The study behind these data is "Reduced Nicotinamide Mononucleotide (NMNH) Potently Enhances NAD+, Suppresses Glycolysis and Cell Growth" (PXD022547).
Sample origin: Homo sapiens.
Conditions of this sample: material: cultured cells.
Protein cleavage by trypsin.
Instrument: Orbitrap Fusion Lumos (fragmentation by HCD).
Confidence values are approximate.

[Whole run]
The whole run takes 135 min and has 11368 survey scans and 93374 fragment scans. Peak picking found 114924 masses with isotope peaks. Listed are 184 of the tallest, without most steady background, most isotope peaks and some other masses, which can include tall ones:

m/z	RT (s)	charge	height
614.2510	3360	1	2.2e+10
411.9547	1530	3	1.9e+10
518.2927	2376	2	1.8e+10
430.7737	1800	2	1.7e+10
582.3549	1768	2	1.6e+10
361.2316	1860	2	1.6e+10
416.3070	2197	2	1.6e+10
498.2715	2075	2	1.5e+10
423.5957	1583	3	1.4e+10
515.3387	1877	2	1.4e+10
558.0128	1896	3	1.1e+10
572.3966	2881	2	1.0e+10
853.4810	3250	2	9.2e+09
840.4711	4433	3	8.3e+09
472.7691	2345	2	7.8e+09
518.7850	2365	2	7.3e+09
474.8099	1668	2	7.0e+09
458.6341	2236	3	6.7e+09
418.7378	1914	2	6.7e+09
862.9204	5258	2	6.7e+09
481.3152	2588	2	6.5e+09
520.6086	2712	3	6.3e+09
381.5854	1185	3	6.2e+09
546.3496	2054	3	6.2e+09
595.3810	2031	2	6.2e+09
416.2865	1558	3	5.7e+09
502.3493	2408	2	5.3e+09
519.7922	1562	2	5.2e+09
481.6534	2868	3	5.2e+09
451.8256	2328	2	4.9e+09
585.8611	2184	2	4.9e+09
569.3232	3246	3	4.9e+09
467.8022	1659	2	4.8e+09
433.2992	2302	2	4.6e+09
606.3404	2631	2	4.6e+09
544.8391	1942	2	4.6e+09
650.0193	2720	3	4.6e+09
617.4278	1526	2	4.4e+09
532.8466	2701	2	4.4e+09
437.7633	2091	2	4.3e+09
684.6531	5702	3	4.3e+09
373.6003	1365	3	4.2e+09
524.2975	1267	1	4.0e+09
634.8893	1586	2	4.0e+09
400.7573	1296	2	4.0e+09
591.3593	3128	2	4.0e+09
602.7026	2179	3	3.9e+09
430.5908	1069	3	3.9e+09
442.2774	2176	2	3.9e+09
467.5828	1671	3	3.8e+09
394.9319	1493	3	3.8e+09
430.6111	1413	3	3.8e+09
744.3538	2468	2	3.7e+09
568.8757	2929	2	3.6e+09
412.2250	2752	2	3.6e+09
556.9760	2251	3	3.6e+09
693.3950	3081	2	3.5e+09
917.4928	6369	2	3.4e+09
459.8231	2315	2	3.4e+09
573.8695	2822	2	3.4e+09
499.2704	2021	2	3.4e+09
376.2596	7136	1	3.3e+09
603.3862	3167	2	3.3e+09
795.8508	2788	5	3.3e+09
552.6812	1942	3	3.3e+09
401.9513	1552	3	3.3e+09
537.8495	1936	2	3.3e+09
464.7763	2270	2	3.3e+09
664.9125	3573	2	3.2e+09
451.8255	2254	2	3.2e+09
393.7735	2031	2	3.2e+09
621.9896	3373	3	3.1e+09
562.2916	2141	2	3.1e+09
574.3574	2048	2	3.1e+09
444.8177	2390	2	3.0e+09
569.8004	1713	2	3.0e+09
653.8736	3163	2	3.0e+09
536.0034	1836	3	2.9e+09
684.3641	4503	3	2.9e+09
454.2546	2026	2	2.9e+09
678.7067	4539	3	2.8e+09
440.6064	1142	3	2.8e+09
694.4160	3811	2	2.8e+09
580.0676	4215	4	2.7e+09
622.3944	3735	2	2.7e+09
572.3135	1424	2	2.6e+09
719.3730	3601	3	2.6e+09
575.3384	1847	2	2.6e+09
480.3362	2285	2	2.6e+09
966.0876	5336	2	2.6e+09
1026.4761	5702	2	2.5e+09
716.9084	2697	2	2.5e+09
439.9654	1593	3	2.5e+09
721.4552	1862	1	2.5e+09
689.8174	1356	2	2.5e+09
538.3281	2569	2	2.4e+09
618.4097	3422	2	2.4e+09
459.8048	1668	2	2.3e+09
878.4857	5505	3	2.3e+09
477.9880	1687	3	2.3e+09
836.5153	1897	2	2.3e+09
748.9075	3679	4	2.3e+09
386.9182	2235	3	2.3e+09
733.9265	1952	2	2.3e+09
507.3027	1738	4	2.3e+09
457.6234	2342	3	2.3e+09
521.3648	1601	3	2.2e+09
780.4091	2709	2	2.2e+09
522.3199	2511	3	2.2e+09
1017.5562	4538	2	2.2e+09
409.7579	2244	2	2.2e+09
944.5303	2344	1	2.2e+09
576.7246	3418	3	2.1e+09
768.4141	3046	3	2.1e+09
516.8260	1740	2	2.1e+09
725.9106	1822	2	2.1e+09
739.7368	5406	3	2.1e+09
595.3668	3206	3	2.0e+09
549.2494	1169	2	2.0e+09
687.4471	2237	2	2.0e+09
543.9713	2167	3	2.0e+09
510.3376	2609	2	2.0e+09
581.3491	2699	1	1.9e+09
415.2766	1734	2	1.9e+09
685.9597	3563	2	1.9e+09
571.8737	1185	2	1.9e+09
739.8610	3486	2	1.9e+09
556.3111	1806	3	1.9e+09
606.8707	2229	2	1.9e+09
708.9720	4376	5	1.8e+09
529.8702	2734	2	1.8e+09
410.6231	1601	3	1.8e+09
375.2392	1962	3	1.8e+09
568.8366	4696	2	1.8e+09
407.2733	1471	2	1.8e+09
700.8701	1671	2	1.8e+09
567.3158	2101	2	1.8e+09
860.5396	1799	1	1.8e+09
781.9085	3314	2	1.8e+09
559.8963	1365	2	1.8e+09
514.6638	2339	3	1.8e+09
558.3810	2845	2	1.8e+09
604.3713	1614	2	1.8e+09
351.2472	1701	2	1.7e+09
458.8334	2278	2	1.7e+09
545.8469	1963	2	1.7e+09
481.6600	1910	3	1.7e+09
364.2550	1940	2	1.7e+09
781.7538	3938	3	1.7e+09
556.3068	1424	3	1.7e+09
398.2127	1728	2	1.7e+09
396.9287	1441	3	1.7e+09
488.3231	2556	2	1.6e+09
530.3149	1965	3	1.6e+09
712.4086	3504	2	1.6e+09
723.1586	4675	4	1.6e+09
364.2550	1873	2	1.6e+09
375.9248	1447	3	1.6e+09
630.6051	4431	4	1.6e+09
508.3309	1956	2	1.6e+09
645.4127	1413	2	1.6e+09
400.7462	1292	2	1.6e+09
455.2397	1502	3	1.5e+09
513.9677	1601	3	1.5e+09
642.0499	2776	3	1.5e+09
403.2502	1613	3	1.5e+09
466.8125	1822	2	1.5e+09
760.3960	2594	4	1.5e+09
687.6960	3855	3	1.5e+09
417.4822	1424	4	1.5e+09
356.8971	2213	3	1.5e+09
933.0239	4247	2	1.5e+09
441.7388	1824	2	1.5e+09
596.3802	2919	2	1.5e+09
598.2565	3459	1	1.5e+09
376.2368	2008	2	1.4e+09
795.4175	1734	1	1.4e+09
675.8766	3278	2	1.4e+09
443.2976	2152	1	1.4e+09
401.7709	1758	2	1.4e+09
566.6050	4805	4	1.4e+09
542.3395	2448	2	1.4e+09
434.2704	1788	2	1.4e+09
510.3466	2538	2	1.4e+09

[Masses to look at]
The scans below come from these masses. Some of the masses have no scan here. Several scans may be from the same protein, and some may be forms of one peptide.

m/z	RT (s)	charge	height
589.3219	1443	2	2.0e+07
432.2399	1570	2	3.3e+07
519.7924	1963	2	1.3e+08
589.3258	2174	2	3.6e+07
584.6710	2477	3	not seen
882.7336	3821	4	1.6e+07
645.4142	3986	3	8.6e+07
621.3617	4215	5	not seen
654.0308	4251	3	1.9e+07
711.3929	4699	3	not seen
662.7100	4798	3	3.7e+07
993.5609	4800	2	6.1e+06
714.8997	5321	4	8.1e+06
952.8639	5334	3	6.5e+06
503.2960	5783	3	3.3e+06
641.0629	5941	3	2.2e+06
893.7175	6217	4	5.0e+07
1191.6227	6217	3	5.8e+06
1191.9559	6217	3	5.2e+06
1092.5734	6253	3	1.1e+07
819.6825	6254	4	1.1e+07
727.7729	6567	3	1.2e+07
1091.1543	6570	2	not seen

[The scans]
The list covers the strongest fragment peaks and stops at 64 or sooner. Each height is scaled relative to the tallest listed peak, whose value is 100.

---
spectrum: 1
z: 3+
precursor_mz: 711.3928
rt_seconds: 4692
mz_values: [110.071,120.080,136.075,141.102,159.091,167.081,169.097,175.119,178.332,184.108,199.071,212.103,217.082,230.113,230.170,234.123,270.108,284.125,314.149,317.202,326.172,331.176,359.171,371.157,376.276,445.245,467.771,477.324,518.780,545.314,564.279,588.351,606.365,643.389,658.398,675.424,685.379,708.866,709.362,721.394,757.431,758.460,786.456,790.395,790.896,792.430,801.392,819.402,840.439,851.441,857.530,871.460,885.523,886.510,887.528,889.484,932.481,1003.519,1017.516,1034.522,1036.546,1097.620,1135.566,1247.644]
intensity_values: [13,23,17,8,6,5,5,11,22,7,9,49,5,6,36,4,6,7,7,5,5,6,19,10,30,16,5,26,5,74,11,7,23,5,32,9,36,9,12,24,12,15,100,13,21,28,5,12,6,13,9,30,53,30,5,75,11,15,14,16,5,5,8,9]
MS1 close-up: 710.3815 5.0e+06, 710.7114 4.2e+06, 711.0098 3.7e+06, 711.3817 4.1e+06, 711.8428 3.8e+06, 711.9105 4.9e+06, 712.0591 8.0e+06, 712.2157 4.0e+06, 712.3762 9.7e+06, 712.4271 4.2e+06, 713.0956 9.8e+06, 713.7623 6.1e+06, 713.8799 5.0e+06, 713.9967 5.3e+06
Fragment ions:
376.276	y1
477.324	y2
606.365	y3
721.394	y4
792.430	y5
889.484	y6
445.245	y6^2
1036.546	y7
518.780	y7^2
1247.644	y9
317.202	b1
545.314	b3
658.398	b4
786.456	b5
885.523	b6
588.351	y3-H2O
758.460	a5
857.530	a6
141.102	int PA-CO
169.097	int PA
184.108	int PN-CO
212.103	int PN
284.125	int PAD
359.171	int PNF
120.080	imm F
230.170	intact tag
Potential peptides:
  (+229.16)-SLDIQVPNFPADETK(+229.16), confident, 99%
Source protein: Glutamine--tRNA ligase (QARS1, P47897)

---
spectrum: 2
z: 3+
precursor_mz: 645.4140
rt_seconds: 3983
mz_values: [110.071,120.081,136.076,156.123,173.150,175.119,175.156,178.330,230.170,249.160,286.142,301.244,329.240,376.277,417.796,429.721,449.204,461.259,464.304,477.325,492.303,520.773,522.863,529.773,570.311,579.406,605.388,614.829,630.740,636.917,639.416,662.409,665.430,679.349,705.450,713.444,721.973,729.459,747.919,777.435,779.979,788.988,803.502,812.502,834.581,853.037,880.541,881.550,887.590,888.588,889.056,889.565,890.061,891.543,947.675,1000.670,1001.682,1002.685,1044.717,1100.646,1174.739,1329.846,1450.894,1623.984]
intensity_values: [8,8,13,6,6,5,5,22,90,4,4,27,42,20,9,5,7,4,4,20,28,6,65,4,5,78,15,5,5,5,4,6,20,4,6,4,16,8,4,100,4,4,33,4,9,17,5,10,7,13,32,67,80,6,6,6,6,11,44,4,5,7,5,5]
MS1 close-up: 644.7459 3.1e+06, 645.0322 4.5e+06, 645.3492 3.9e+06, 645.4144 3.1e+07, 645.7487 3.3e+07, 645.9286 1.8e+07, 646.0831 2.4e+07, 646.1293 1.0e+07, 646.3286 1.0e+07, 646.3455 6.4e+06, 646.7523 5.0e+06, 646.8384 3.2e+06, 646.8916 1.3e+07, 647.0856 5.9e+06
Fragment ions:
376.277	y1
477.325	y2
834.581	y3
417.796	y3^2
947.675	y4
1044.717	y5
522.863	y5^2
579.406	y6^2
636.917	y7^2
1329.846	y8
665.430	y8^2
721.973	y9^2
803.502	y10^2
329.240	b1
492.303	b2
605.388	b3
662.409	b4
777.435	b5
1100.646	b8
729.459	b9^2
779.979	b10^2
301.244	a1
464.304	a2
639.416	parent-H2O^3
286.142	int LGD
449.204	int YLGD
136.076	imm Y
230.170	intact tag
Potential peptides:
  (+229.16)-VYLGDIPLK(+229.16)TK(+229.16), confident, 99%
Source protein: Proteasome adapter and scaffold protein ECM29 (ECPAS, Q5VYK3)

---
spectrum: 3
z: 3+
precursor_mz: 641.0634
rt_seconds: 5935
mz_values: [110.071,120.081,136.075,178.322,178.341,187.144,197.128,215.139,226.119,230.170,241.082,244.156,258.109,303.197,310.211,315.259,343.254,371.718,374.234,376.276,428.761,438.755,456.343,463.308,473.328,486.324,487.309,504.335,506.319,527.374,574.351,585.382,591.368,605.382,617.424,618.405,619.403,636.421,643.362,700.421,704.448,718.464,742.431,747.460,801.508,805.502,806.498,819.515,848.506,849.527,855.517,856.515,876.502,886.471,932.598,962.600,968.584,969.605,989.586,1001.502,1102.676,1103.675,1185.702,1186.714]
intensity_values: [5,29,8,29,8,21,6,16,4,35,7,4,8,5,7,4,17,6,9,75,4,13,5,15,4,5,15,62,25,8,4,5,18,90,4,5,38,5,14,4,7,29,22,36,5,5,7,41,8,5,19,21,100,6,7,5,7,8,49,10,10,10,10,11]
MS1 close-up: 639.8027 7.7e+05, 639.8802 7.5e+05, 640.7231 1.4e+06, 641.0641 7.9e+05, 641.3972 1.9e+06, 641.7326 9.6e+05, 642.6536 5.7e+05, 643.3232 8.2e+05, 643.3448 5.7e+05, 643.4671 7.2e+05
Fragment ions:
376.276	y1
504.335	y2
605.382	y3
303.197	y3^2
718.464	y4
819.515	y5
932.598	y6
343.254	b1
506.319	b2
619.403	b3
747.460	b4
876.502	b5
989.586	b6
1102.676	b7
486.324	y2-H2O
487.309	y2-NH3
244.156	y2-NH3^2
801.508	y5-H2O
1185.702	b8-H2O
315.259	a1
848.506	a5
187.144	int IT-CO
197.128	int IT-H2O
215.139	int IT
258.109	int QE
136.075	imm Y
230.170	intact tag
1103.675	b7+i
1186.714	b8-H2O+i
Potential peptides:
  (+229.16)-LYLQELITITQK(+229.16), confident, 99%
Source protein: Proteasome adapter and scaffold protein ECM29 (ECPAS, Q5VYK3)
Apparently also in the isolation window: (+229.16)-GNLEVLLFTIQSK(+229.16), charge 3, m/z 640.72; its peaks: y2 463.308, y3 591.368, b4 643.362, y4 704.448, b5 742.431, y5 805.502, b6 855.517

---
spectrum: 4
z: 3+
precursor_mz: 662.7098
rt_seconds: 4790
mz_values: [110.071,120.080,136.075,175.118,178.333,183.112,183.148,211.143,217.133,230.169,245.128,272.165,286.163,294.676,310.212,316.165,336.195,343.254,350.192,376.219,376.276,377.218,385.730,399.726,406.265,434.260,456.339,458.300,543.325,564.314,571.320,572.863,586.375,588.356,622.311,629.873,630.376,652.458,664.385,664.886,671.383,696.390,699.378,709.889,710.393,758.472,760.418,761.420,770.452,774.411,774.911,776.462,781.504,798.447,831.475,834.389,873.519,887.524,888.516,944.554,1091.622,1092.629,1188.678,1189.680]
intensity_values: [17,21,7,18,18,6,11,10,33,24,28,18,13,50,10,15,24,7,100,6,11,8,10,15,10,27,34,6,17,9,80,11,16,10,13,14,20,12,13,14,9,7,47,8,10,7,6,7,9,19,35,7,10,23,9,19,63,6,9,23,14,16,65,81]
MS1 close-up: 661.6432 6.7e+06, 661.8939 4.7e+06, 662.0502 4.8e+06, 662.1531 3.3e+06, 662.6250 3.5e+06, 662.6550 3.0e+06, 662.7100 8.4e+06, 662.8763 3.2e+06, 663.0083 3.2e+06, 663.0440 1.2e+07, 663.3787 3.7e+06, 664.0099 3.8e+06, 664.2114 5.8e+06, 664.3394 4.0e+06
Fragment ions:
175.118	y1
564.314	y4
776.462	y6
873.519	y7
944.554	y8
1091.622	y9
1188.678	y10
434.260	b2
571.320	b3
286.163	b3^2
699.378	b4
350.192	b4^2
798.447	b5
399.726	b5^2
406.265	a2
543.325	a3
671.383	a4
770.452	a5
183.148	int PI-CO
211.143	int PI
217.133	int PF-CO
245.128	int PF
310.212	int PIV
316.165	int PFA
110.071	imm H
120.080	imm F
230.169	intact tag
1092.629	y9+i
1189.680	y10+i
Potential peptides:
  (+229.16)-GFHQVPFAPIVFIER, confident, 99%
Source protein: Glutamine--tRNA ligase (QARS1, P47897)

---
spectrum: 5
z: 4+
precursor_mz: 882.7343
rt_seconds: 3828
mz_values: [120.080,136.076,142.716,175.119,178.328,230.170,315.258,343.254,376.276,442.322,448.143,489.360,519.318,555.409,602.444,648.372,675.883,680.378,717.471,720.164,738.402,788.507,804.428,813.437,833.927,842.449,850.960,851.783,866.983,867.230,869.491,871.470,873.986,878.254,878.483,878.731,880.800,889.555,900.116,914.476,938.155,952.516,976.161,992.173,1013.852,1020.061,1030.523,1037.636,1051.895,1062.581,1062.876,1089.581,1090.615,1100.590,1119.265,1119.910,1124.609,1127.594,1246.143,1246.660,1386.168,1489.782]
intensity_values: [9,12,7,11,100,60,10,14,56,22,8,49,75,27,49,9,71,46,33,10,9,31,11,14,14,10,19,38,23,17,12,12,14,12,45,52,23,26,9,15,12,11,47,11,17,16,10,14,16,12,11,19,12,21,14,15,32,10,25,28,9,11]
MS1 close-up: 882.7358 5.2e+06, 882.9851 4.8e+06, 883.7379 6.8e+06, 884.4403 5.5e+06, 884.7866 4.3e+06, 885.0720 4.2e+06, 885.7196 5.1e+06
Fragment ions:
376.276	y1
489.360	y2
602.444	y3
717.471	y4
788.507	y5
889.555	y6
1089.581	y17^2
1246.143	y20^2
343.254	b1
442.322	b2
555.409	b3
1037.636	b7
519.318	b7^2
675.883	b10^2
1020.061	b14^2
680.378	b14^3
738.402	b16^3
813.437	b19^3
976.161	b24^3
1013.852	b25^3
315.258	a1
878.483	parent-NH3^4
230.170	intact tag
878.731	parent-NH3^4+i
Potential peptides:
  (+229.16)-LVIPNRDPTDESK(+229.16)DSSGPANSTADLLK(+229.16), confident, 99%
Source protein: Tensin-1 (TNS1, Q9HBL0)

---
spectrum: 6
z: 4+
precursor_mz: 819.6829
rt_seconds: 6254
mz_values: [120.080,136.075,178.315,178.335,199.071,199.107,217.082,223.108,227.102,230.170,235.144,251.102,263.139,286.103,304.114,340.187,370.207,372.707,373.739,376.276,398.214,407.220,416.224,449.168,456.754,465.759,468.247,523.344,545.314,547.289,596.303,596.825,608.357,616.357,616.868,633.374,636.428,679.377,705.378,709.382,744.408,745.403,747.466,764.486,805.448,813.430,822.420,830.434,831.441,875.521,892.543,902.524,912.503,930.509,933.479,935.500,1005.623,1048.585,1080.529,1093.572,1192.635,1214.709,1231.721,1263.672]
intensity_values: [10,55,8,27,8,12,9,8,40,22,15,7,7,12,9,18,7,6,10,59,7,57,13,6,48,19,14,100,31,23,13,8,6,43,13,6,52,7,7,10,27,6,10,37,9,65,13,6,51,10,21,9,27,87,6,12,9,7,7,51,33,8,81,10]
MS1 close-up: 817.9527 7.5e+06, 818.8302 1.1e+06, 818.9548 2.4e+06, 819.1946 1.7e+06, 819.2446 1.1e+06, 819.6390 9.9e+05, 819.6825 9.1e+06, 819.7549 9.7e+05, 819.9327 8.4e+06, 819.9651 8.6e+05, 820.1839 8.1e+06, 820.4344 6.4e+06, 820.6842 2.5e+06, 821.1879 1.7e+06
Fragment ions:
376.276	y1
523.344	y2
636.428	y3
764.486	y4
892.543	y5
1005.623	y6
1231.721	y8
545.314	b3
616.357	b4
744.408	b5
831.441	b6
930.509	b7
1093.572	b8
1192.635	b9
1263.672	b10
747.466	y4-NH3
875.521	y5-NH3
1214.709	y8-NH3
813.430	b6-H2O
912.503	b7-H2O
199.071	int TD-H2O
199.107	int PE-CO
217.082	int TD
223.108	int SY-CO
227.102	int PE
235.144	int VY-CO
251.102	int SY
263.139	int VY
286.103	int TDS-H2O
304.114	int TDS
340.187	int PEL
370.207	int LQQ
468.247	int PELQ
596.303	int PELQQ
709.382	int PELQQL
120.080	imm F
136.075	imm Y
230.170	intact tag
Potential peptides:
  (+229.16)-SLDAQSVYVATDSESYVPELQQLFK(+229.16), confident, 99%
Source protein: GDP-fucose protein O-fucosyltransferase 1 (POFUT1, Q9H488)

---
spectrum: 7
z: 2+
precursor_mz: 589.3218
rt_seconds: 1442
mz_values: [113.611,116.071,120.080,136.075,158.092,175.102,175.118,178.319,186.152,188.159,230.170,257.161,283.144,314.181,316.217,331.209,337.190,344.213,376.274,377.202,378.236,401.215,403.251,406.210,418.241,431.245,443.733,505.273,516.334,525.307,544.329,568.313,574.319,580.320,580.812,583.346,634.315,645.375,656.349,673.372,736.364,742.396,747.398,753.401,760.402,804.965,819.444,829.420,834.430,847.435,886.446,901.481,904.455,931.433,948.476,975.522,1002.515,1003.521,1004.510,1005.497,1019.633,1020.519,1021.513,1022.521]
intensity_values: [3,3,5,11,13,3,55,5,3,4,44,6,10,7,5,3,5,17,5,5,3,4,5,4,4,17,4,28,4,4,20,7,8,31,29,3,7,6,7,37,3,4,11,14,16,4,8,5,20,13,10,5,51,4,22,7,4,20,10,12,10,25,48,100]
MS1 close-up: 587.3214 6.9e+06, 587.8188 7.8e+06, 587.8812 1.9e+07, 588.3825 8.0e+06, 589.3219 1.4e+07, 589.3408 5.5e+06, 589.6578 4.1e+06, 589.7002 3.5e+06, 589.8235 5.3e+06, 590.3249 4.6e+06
Fragment ions:
175.118	y1
331.209	y3
418.241	y4
505.273	y5
634.315	y6
747.398	y7
834.430	y8
344.213	b1
431.245	b2
544.329	b3
673.372	b4
760.402	b5
847.435	b6
904.455	b7
1003.521	b8
158.092	y1-NH3
257.161	y2-NH3
314.181	y3-NH3
401.215	y4-NH3
656.349	b4-NH3
742.396	b5-H2O
829.420	b6-H2O
886.446	b7-H2O
316.217	a1
403.251	a2
516.334	a3
645.375	a4
819.444	a6
580.320	parent-H2O^2
580.812	parent-NH3^2
230.170	intact tag
Potential peptides:
  (+229.16)-NSLESSGVR, confident, 99%
Source protein: Proteasome adapter and scaffold protein ECM29 (ECPAS, Q5VYK3)

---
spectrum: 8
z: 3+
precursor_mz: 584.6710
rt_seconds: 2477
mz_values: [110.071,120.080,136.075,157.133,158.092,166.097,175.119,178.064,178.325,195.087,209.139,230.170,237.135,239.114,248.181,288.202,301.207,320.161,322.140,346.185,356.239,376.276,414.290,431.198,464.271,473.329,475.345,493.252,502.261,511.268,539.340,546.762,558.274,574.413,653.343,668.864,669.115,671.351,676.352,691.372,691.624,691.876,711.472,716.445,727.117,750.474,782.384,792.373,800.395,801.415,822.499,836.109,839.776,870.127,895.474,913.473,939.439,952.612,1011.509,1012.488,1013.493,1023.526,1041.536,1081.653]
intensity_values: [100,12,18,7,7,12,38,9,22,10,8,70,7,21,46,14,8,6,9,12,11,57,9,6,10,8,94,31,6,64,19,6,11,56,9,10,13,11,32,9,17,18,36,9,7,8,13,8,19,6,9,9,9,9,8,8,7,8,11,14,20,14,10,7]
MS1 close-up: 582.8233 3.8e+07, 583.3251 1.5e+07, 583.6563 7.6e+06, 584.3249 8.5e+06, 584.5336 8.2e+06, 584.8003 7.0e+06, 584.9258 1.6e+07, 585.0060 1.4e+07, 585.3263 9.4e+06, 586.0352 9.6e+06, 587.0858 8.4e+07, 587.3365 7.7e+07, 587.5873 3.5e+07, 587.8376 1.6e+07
Fragment ions:
376.276	y1
475.345	y2
574.413	y3
711.472	y4
356.239	y4^2
952.612	y6
1081.653	y7
239.114	b2
671.351	b6
800.395	b7
913.473	b8
1041.536	b9
822.499	y5-NH3
653.343	b6-H2O
782.384	b7-H2O
895.474	b8-H2O
1023.526	b9-H2O
209.139	int HV-CO
237.135	int HV
320.161	int GYV
322.140	int TGY
110.071	imm H
136.075	imm Y
230.170	intact tag
Potential peptides:
  HTGYVIELQHVVK(+229.16), confident, 99%
Source protein: Glutamine--tRNA ligase (QARS1, P47897)

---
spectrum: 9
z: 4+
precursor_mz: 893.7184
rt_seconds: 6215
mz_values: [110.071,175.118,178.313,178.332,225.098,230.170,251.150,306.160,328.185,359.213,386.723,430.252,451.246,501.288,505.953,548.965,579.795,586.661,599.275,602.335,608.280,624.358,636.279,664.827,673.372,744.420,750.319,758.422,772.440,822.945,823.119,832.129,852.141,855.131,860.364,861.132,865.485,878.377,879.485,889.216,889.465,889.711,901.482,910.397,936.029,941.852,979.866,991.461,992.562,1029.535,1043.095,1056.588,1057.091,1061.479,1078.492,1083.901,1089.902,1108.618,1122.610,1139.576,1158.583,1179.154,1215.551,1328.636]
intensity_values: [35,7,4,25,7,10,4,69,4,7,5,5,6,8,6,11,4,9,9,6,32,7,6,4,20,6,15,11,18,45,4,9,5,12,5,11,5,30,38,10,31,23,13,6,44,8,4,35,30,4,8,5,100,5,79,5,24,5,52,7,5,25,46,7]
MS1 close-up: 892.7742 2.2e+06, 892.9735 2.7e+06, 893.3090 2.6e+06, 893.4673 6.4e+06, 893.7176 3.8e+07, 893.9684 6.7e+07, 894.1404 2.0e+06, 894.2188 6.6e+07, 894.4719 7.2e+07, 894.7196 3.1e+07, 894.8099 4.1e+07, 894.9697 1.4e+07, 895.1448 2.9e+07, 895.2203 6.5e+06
Fragment ions:
175.118	y1
306.160	y2
636.279	y5
750.319	y6
878.377	y7
991.461	y8
1078.492	y9
1215.551	y10
608.280	y10^2
1328.636	y11
664.827	y11^2
359.213	b1
430.252	b2
501.288	b3
602.335	b4
673.372	b5
772.440	b6
901.482	b7
1029.535	b8
1158.583	b9
758.422	b10^2
822.945	b11^2
879.485	b12^2
936.029	b13^2
992.562	b14^2
1057.091	b15^2
1122.610	b16^2
1179.154	b17^2
832.129	b18^3
861.132	b19^3
860.364	y7-H2O
599.275	y10-H2O^2
889.216	parent-H2O^4
889.465	parent-NH3^4
225.098	int HS
251.150	int IH
110.071	imm H
230.170	intact tag
889.711	parent-NH3^4+i
Potential peptides:
  (+229.16)-EAATAVEQEK(+229.16)EILLEMIHSIQNSQDMR, confident, 99%
Source protein: BAG family molecular chaperone regulator 2 (BAG2, O95816)

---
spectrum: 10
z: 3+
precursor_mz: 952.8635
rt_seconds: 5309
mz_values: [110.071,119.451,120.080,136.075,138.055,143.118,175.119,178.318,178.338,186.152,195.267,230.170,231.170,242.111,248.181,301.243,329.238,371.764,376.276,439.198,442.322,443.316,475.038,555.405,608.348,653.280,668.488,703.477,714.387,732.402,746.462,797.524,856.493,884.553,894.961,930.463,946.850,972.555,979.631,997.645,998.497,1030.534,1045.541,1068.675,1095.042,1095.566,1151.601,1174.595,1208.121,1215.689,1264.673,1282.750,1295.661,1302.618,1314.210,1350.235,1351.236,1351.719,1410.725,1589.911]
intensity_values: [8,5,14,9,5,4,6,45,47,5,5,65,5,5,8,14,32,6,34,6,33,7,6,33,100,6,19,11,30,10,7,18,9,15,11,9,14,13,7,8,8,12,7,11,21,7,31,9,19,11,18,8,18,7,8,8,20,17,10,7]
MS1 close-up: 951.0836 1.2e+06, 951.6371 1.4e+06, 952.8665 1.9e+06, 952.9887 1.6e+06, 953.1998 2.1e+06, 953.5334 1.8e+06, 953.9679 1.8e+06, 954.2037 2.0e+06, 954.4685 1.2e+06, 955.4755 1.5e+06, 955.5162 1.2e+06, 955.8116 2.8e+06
Fragment ions:
376.276	y1
746.462	y4
972.555	y6
1215.689	y8
608.348	y8^2
714.387	y10^2
894.961	y13^2
930.463	y14^2
1030.534	y16^2
1095.042	y17^2
1151.601	y18^2
1208.121	y19^2
1264.673	y20^2
329.238	b1
442.322	b2
555.405	b3
668.488	b4
797.524	b5
884.553	b6
997.645	b7
1068.675	b8
1410.725	y10-NH3
979.631	b7-H2O
1282.750	b10-H2O
301.243	a1
946.850	parent-H2O^3
230.170	intact tag
Potential peptides:
  (+229.16)-VLLIESLATMEPDSRPELQEK(+229.16), confident, 99%
Source protein: Proteasome adapter and scaffold protein ECM29 (ECPAS, Q5VYK3)

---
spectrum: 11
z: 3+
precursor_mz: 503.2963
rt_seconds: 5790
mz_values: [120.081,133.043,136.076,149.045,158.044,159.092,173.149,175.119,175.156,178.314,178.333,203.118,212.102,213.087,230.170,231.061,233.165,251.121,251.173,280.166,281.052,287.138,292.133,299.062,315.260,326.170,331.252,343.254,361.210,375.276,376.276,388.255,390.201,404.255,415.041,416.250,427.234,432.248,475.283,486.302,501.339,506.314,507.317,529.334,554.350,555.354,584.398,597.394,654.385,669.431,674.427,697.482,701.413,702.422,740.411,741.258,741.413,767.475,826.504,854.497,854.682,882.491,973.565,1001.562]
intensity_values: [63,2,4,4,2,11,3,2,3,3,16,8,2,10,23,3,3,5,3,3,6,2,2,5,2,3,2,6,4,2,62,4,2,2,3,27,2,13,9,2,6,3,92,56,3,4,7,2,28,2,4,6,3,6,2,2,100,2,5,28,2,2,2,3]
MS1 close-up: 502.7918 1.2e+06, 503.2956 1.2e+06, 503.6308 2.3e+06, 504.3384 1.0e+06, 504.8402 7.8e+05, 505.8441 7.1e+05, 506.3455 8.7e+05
Fragment ions: nothing assigned
Potential peptides: no reliable match

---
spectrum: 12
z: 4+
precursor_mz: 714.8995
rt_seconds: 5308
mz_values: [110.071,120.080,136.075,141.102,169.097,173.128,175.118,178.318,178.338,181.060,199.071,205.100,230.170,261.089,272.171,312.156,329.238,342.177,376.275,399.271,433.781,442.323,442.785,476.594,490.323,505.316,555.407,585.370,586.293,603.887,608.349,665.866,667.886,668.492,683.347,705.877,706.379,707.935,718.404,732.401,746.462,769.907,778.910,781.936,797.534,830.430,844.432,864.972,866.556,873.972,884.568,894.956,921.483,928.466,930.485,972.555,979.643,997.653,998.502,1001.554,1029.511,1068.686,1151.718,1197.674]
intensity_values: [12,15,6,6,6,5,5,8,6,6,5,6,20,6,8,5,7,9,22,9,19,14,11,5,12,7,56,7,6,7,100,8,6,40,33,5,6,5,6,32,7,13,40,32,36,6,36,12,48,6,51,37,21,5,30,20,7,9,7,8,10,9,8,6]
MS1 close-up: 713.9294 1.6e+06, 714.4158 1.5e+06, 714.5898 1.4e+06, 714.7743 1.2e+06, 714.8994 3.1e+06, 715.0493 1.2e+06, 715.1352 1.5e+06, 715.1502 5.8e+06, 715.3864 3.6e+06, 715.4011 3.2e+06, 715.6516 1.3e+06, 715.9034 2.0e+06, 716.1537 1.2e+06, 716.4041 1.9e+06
Same neutral mass as scan 10, in a different charge state and at about the same time. Recurring here: scan 10's b6, b7, b8, y1, y4, y6, y8^2 and y13^2.
Fragment ions:
376.275	y1
505.316	y2
746.462	y4
972.555	y6
608.349	y8^2
665.866	y9^2
476.594	y10^3
778.910	y11^2
844.432	y12^2
894.956	y13^2
329.238	b1
442.323	b2
555.407	b3
668.492	b4
797.534	b5
884.568	b6
997.653	b7
1068.686	b8
1197.674	y8-H2O
705.877	y10-NH3^2
769.907	y11-H2O^2
866.556	b6-H2O
979.643	b7-H2O
1151.718	b9-H2O
261.089	int ME
230.170	intact tag
706.379	y10-NH3^2+i
Potential peptides:
  (+229.16)-VLLIESLATMEPDSRPELQEK(+229.16), confident, 99%
Source protein: Proteasome adapter and scaffold protein ECM29 (ECPAS, Q5VYK3)

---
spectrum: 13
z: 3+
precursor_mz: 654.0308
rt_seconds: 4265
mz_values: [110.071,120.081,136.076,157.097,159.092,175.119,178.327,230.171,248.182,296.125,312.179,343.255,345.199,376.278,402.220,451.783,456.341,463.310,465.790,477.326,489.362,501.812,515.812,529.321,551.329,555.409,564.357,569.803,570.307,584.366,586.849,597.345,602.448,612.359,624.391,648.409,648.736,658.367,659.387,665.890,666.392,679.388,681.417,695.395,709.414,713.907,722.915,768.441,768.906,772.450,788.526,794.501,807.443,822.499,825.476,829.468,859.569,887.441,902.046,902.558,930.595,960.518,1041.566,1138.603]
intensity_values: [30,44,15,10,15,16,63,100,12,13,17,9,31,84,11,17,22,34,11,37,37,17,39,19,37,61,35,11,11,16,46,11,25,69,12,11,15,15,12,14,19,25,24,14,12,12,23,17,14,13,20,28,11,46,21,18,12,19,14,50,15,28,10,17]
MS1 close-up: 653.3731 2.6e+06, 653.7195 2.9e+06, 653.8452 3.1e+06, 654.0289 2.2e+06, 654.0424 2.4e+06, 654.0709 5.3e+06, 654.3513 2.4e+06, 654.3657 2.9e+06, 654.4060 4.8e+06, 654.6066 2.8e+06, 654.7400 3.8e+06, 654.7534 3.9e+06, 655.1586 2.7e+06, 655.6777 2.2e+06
Fragment ions:
376.278	y1
477.326	y2
624.391	y3
681.417	y4
768.441	y5
825.476	y6
1138.603	y9
569.803	y9^2
345.199	b1
402.220	b2
612.359	b4
709.414	b5
822.499	b6
584.366	a4
794.501	a6
120.081	imm F
230.171	intact tag
570.307	y9^2+i
Potential peptides:
  (+229.16)-N(+0.98)GPLPIPSEGSGFTK(+229.16), confident, 99%
Source protein: Proteasome adapter and scaffold protein ECM29 (ECPAS, Q5VYK3)

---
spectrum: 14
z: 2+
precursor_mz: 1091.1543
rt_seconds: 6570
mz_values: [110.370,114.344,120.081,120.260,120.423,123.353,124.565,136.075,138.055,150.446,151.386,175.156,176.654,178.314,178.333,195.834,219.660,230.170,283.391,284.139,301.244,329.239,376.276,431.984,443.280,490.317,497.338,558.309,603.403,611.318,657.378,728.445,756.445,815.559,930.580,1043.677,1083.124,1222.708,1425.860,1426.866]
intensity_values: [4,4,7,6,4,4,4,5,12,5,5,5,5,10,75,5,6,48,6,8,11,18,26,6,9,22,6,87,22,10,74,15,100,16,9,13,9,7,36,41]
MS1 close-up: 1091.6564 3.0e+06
Fragment ions:
376.276	y1
490.317	y2
603.403	y3
815.559	y5
930.580	y6
1043.677	y7
1425.860	y10
329.239	b1
443.280	b2
558.309	b3
657.378	b4
756.445	b5
301.244	a1
284.139	int PW
611.318	int PWVLD
230.170	intact tag
1426.866	y10+i
Potential peptides:
  (+229.16)-VNDVVPWVLDVILNK(+229.16), confident, 99%
Source protein: Proteasome adapter and scaffold protein ECM29 (ECPAS, Q5VYK3)

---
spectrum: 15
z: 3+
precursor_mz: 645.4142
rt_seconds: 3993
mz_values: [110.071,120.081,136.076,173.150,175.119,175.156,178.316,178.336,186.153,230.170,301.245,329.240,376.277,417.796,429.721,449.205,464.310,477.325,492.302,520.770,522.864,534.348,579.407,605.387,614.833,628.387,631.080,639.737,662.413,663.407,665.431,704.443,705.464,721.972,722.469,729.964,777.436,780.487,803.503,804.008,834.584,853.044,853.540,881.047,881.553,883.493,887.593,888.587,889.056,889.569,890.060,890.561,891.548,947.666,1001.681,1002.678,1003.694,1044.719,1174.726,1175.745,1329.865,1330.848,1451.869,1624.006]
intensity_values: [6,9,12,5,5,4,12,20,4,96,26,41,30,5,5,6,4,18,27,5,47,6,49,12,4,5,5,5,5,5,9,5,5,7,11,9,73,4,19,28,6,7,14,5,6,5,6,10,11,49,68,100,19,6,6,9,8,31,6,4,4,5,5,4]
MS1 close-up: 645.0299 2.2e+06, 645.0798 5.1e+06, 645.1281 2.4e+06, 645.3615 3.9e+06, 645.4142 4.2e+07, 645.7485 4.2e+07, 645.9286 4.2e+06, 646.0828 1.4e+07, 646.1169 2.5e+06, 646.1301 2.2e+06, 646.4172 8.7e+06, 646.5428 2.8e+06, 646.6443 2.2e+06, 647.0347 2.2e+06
The same precursor as scan 2 and at about the same time. Recurring here: scan 2's y4, y5, y5^2, y6^2, y8, y8^2, y9^2 and y10^2.
Fragment ions:
376.277	y1
477.325	y2
834.584	y3
417.796	y3^2
947.666	y4
1044.719	y5
522.864	y5^2
579.407	y6^2
1329.865	y8
665.431	y8^2
721.972	y9^2
803.503	y10^2
329.240	b1
492.302	b2
605.387	b3
662.413	b4
777.436	b5
301.245	a1
464.310	a2
639.737	parent-NH3^3
449.205	int YLGD
136.076	imm Y
230.170	intact tag
722.469	y9^2+i
804.008	y10^2+i
Potential peptides:
  (+229.16)-VYLGDIPLK(+229.16)TK(+229.16), confident, 99%
Source protein: Proteasome adapter and scaffold protein ECM29 (ECPAS, Q5VYK3)

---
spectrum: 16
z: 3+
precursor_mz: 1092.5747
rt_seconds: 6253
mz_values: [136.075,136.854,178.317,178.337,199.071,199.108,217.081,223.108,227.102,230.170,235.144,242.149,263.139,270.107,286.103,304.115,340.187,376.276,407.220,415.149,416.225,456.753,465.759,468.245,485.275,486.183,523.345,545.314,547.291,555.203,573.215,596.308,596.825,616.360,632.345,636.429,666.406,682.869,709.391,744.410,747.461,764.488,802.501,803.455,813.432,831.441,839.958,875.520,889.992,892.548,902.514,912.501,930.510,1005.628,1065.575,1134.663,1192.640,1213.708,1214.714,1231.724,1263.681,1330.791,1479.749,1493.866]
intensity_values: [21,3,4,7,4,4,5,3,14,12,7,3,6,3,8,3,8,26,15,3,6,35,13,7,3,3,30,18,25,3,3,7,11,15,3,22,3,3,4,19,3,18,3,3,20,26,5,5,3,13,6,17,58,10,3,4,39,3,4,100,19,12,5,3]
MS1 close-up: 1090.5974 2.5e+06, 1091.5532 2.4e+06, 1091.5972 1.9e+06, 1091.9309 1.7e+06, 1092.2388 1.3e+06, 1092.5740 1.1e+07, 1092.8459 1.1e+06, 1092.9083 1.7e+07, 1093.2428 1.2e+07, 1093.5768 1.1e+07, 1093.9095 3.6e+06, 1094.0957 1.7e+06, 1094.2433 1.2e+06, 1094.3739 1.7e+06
Same neutral mass as scan 6, in a different charge state and at about the same time. Shared peaks include scan 6's b10, y1, y2, y3, y4, y5, y6 and y8.
Fragment ions:
376.276	y1
523.345	y2
636.429	y3
764.488	y4
892.548	y5
1005.628	y6
1231.724	y8
1330.791	y9
1493.866	y10
545.314	b3
744.410	b5
831.441	b6
930.510	b7
1192.640	b9
1263.681	b10
1479.749	b12
747.461	y4-NH3
875.520	y5-NH3
1213.708	y8-H2O
813.432	b6-H2O
912.501	b7-H2O
902.514	a7
199.071	int TD-H2O
199.108	int PE-CO
217.081	int TD
227.102	int PE
235.144	int VY-CO
242.149	int LQ
263.139	int VY
286.103	int TDS-H2O
304.115	int TDS
340.187	int PEL
468.245	int PELQ
596.308	int PELQQ
709.391	int PELQQL
136.075	imm Y
230.170	intact tag
1214.714	y8-H2O+i
Potential peptides:
  (+229.16)-SLDAQSVYVATDSESYVPELQQLFK(+229.16), confident, 99%
Source protein: GDP-fucose protein O-fucosyltransferase 1 (POFUT1, Q9H488)

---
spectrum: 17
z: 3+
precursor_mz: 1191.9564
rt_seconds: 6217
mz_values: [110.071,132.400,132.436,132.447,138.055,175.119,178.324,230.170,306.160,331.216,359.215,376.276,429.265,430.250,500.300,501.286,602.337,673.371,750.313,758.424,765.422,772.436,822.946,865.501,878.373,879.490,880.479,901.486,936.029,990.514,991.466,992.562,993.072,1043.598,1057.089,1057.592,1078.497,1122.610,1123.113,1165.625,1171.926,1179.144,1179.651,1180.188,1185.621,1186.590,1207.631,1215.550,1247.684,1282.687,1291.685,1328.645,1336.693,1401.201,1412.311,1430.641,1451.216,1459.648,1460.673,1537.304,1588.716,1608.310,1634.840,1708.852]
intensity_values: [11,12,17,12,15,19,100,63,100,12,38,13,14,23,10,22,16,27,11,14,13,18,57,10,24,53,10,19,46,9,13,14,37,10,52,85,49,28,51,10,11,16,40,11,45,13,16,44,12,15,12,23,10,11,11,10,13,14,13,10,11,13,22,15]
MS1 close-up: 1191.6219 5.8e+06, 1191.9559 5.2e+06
Fragment ions:
175.119	y1
306.160	y2
750.313	y6
878.373	y7
991.466	y8
1078.497	y9
1215.550	y10
1328.645	y11
1588.716	y13
1207.631	y18^2
359.215	b1
430.250	b2
501.286	b3
602.337	b4
673.371	b5
772.436	b6
901.486	b7
758.424	b10^2
822.946	b11^2
879.490	b12^2
936.029	b13^2
992.562	b14^2
1057.089	b15^2
1122.610	b16^2
1179.144	b17^2
1247.684	b18^2
1282.687	b19-NH3^2
331.216	a1
1185.621	parent-NH3^3
110.071	imm H
230.170	intact tag
993.072	b14^2+i
1057.592	b15^2+i
1123.113	b16^2+i
1179.651	b17^2+i
Potential peptides:
  (+229.16)-EAATAVEQEK(+229.16)EILLEMIHSIQNSQDMR at M+2, confident, 99%
Source protein: BAG family molecular chaperone regulator 2 (BAG2, O95816)

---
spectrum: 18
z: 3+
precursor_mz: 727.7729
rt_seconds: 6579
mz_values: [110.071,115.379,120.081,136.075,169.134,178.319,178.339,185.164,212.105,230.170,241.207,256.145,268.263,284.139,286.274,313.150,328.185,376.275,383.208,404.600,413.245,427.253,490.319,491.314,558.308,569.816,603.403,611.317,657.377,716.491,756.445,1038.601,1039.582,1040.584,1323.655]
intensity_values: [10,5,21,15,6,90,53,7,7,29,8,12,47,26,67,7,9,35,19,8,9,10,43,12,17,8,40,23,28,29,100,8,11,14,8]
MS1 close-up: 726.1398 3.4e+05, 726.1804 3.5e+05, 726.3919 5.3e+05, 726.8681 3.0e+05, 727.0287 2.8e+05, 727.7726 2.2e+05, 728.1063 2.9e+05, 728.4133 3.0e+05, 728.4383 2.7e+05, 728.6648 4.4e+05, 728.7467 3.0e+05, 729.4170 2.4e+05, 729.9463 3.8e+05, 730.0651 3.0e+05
Same neutral mass as scan 14, at another charge and at about the same time. Shared peaks include scan 14's b3, b4, b5, y1, y2 and y3.
Fragment ions:
376.275	y1
490.319	y2
603.403	y3
716.491	y4
558.308	b3
657.377	b4
756.445	b5
1039.582	b7
328.185	int VLD
383.208	int VPW
427.253	int VLDV
611.317	int PWVLD
230.170	intact tag
1040.584	b7+i
Potential peptides:
  (+229.16)-VNDVVPWVLDVILNK(+229.16), confident, 99%
Source protein: Proteasome adapter and scaffold protein ECM29 (ECPAS, Q5VYK3)

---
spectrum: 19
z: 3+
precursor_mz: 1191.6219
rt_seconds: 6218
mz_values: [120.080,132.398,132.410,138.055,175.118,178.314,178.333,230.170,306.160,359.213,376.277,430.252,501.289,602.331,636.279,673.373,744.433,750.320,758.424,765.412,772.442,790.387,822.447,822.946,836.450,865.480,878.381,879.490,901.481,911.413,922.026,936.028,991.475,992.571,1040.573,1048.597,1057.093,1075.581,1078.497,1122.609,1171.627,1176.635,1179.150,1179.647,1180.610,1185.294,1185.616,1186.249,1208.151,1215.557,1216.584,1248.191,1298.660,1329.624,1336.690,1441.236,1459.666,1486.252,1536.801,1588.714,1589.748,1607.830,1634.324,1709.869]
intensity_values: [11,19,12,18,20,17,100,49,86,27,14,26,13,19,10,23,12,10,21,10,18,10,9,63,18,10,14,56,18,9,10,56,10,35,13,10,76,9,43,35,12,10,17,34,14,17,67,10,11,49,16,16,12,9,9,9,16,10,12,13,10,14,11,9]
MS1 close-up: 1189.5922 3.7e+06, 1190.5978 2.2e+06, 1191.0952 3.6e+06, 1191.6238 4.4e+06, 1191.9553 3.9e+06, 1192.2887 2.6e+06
Fragment ions:
175.118	y1
306.160	y2
636.279	y5
750.320	y6
878.381	y7
991.475	y8
1078.497	y9
1215.557	y10
1459.666	y12
1588.714	y13
359.213	b1
430.252	b2
501.289	b3
602.331	b4
673.373	b5
772.442	b6
901.481	b7
758.424	b10^2
822.946	b11^2
879.490	b12^2
936.028	b13^2
992.571	b14^2
1057.093	b15^2
1122.609	b16^2
1179.150	b17^2
1441.236	y22-H2O^2
1048.597	b15-NH3^2
1185.294	parent-H2O^3
1185.616	parent-NH3^3
230.170	intact tag
1179.647	b17^2+i
Potential peptides:
  (+229.16)-EAATAVEQEK(+229.16)EILLEMIHSIQNSQDMR at M+1, confident, 99%
Source protein: BAG family molecular chaperone regulator 2 (BAG2, O95816)

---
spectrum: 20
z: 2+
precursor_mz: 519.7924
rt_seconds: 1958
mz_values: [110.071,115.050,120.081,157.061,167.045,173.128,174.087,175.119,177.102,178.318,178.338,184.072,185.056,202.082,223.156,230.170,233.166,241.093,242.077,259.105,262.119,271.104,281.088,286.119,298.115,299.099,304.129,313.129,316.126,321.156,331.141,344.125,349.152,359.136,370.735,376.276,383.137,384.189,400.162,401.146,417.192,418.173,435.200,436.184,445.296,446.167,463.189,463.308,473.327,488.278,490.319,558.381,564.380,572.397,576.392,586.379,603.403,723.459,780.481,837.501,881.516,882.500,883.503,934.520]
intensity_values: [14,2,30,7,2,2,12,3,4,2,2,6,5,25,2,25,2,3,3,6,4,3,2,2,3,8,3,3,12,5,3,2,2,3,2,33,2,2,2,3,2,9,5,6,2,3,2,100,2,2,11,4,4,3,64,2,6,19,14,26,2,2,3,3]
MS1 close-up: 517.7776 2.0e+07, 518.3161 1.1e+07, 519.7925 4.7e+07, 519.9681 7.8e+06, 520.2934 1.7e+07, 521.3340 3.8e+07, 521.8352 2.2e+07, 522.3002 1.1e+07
Fragment ions:
376.276	y1
463.308	y2
576.392	y3
723.459	y4
780.481	y5
837.501	y6
202.082	b2
259.105	b3
316.126	b4
463.189	b5
445.296	y2-H2O
558.381	y3-H2O
184.072	b2-H2O
185.056	b2-NH3
241.093	b3-H2O
242.077	b3-NH3
298.115	b4-H2O
299.099	b4-NH3
446.167	b5-NH3
174.087	a2
435.200	a5
115.050	int GG
262.119	int GGF
349.152	int SGGF
120.081	imm F
230.170	intact tag
Potential peptides:
  NSGGFLSK(+229.16), confident, 99%
Source protein: Extended synaptotagmin-2 (ESYT2, A0FGR8)

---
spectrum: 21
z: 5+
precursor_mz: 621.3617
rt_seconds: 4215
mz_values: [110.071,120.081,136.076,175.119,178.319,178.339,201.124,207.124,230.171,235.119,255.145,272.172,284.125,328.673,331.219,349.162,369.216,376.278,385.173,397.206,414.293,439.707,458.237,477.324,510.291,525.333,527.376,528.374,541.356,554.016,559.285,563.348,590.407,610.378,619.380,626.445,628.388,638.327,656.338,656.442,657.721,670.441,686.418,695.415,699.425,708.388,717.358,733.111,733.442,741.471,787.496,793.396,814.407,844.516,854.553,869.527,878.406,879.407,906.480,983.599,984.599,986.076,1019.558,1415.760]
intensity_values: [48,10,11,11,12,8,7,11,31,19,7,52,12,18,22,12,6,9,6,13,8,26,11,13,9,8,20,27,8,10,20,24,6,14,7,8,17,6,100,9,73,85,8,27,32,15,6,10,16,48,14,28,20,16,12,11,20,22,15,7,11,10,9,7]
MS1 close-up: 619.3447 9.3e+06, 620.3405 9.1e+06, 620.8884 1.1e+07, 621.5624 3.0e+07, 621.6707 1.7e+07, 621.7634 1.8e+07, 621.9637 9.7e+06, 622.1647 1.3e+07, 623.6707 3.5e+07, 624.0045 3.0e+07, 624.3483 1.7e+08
Fragment ions:
175.119	y1
272.172	y2
458.237	y4
559.285	y5
656.338	y6
328.673	y6^2
793.396	y7
397.206	y7^2
906.480	y8
1019.558	y9
510.291	y9^2
1415.760	y13
708.388	y13^2
331.219	b1
541.356	b3
628.388	b4
699.425	b5
869.527	b7
670.441	b9^2
787.496	b11^2
525.333	b11^3
844.516	b12^2
563.348	b12^3
619.380	b14^3
986.076	b15^2
657.721	b15^3
695.415	b16^3
733.111	b17^3
255.145	y2-NH3
638.327	y6-H2O
610.378	b4-H2O
201.124	int LS
207.124	int PH-CO
235.119	int PH
284.125	int PAD
349.162	int PHN
369.216	int PLSA
385.173	int PTGE
528.374	int GLK(+229.16)
110.071	imm H
230.171	intact tag
733.442	b17^3+i
Potential peptides:
  (+229.16)-TPLSALGLK(+229.16)PHNPADILLHPTGEPR, confident, 99%
Source protein: Tensin-1 (TNS1, Q9HBL0)

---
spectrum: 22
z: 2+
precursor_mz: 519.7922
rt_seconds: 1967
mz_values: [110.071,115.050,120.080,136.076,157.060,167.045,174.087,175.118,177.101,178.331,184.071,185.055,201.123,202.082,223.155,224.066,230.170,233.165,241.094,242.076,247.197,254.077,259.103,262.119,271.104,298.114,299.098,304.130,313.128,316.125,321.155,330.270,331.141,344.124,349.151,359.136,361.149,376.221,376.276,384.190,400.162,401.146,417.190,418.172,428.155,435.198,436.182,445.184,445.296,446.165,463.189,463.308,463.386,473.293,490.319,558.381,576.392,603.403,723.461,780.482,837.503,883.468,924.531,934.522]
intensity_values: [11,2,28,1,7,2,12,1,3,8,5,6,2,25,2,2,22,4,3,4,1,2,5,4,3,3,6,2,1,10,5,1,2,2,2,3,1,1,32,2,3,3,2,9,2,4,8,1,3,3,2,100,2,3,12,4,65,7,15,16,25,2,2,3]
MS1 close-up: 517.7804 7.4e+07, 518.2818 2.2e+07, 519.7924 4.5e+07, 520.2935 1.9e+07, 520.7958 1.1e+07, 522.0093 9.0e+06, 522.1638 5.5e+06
Same precursor as scan 20 and at about the same time. Recurring here: scan 20's b4, b5, y1, y2, y3, y4, y5 and y6.
Fragment ions:
376.276	y1
463.308	y2
576.392	y3
723.461	y4
780.482	y5
837.503	y6
924.531	y7
202.082	b2
259.103	b3
316.125	b4
463.189	b5
445.296	y2-H2O
558.381	y3-H2O
184.071	b2-H2O
185.055	b2-NH3
241.094	b3-H2O
242.076	b3-NH3
298.114	b4-H2O
299.098	b4-NH3
445.184	b5-H2O
446.165	b5-NH3
174.087	a2
435.198	a5
115.050	int GG
201.123	int LS
262.119	int GGF
349.151	int SGGF
120.080	imm F
230.170	intact tag
Potential peptides:
  NSGGFLSK(+229.16), confident, 99%
Source protein: Extended synaptotagmin-2 (ESYT2, A0FGR8)

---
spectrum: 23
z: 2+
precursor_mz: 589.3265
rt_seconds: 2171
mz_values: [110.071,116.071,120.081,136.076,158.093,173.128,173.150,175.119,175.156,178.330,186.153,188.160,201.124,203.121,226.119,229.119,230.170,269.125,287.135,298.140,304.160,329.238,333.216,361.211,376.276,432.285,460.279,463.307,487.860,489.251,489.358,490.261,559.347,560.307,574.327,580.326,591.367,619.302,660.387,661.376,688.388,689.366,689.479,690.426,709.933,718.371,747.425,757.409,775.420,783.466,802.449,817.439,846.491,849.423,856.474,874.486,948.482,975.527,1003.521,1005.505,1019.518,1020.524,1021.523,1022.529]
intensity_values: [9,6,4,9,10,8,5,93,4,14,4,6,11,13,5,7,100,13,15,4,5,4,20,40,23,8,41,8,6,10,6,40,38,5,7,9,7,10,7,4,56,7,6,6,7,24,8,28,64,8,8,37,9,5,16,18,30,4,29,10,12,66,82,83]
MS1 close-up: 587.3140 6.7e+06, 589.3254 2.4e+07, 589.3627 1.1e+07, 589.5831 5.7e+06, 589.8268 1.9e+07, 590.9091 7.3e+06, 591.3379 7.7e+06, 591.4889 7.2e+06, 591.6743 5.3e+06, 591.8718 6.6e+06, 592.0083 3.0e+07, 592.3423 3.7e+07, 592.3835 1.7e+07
Fragment ions:
175.119	y1
304.160	y2
490.261	y4
619.302	y5
718.371	y6
817.439	y7
361.211	b1
460.279	b2
559.347	b3
688.388	b4
775.420	b5
874.486	b6
1003.521	b7
158.093	y1-NH3
287.135	y2-NH3
757.409	b5-H2O
856.474	b6-H2O
333.216	a1
432.285	a2
747.425	a5
846.491	a6
580.326	parent-H2O^2
201.124	int VE-CO
229.119	int VE
230.170	intact tag
Potential peptides:
  (+229.16)-MVVESVER, confident, 99%
Source protein: NGFI-A-binding protein 2 (NAB2, Q15742)
Apparently also in the isolation window: (+229.16)-GSDSLIK(+229.16), charge 2, m/z 589.36; its peaks: y1 376.276, b3 489.251, y2 489.358, b5 689.366, y4 689.479, b6 802.449

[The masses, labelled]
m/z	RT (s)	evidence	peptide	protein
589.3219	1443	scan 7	(+229.16)-NSLESSGVR	ECPAS
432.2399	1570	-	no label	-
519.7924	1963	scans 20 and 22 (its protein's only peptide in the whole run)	NSGGFLSK(+229.16)	ESYT2 (rests on one peptide)
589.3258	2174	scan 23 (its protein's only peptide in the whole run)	(+229.16)-MVVESVER	NAB2 (rests on one peptide)
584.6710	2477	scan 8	HTGYVIELQHVVK(+229.16)	QARS1
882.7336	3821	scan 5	(+229.16)-LVIPNRDPTDESK(+229.16)DSSGPANSTADLLK(+229.16)	TNS1
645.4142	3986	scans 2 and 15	(+229.16)-VYLGDIPLK(+229.16)TK(+229.16)	ECPAS
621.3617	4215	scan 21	(+229.16)-TPLSALGLK(+229.16)PHNPADILLHPTGEPR	TNS1
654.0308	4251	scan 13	(+229.16)-N(+0.98)GPLPIPSEGSGFTK(+229.16)	ECPAS
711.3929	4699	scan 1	(+229.16)-SLDIQVPNFPADETK(+229.16)	QARS1
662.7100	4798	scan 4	(+229.16)-GFHQVPFAPIVFIER	QARS1
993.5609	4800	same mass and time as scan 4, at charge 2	(+229.16)-GFHQVPFAPIVFIER	QARS1
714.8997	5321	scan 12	(+229.16)-VLLIESLATMEPDSRPELQEK(+229.16)	ECPAS
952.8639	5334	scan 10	(+229.16)-VLLIESLATMEPDSRPELQEK(+229.16)	ECPAS
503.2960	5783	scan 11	no label	-
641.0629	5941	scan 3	(+229.16)-LYLQELITITQK(+229.16)	ECPAS
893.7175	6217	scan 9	(+229.16)-EAATAVEQEK(+229.16)EILLEMIHSIQNSQDMR	BAG2
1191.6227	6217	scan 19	(+229.16)-EAATAVEQEK(+229.16)EILLEMIHSIQNSQDMR at M+1	BAG2
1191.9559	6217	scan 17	(+229.16)-EAATAVEQEK(+229.16)EILLEMIHSIQNSQDMR at M+2	BAG2
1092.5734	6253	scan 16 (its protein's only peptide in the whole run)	(+229.16)-SLDAQSVYVATDSESYVPELQQLFK(+229.16)	POFUT1 (rests on one peptide)
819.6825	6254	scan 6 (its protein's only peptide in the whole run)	(+229.16)-SLDAQSVYVATDSESYVPELQQLFK(+229.16)	POFUT1 (rests on one peptide)
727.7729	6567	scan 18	(+229.16)-VNDVVPWVLDVILNK(+229.16)	ECPAS
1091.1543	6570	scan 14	(+229.16)-VNDVVPWVLDVILNK(+229.16)	ECPAS

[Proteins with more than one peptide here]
- Scans 1, 4 and 8: 3 peptides of Glutamine--tRNA ligase (QARS1, P47897). These scans cover residues 587-616 and 640-652 of its 775 residues.
- Scans 2, 3, 7, 10, 12, 13, 14, 15 and 18: 6 peptides of Proteasome adapter and scaffold protein ECM29 (ECPAS, Q5VYK3). These scans cover residues 305-315, 823-837, 935-949, 1523-1534, 1665-1673 and 1813-1833 of its 1845 residues.
- Scans 5 and 21: 2 peptides of Tensin-1 (TNS1, Q9HBL0). These scans cover residues 1103-1127 and 1672-1698 of its 1839 residues.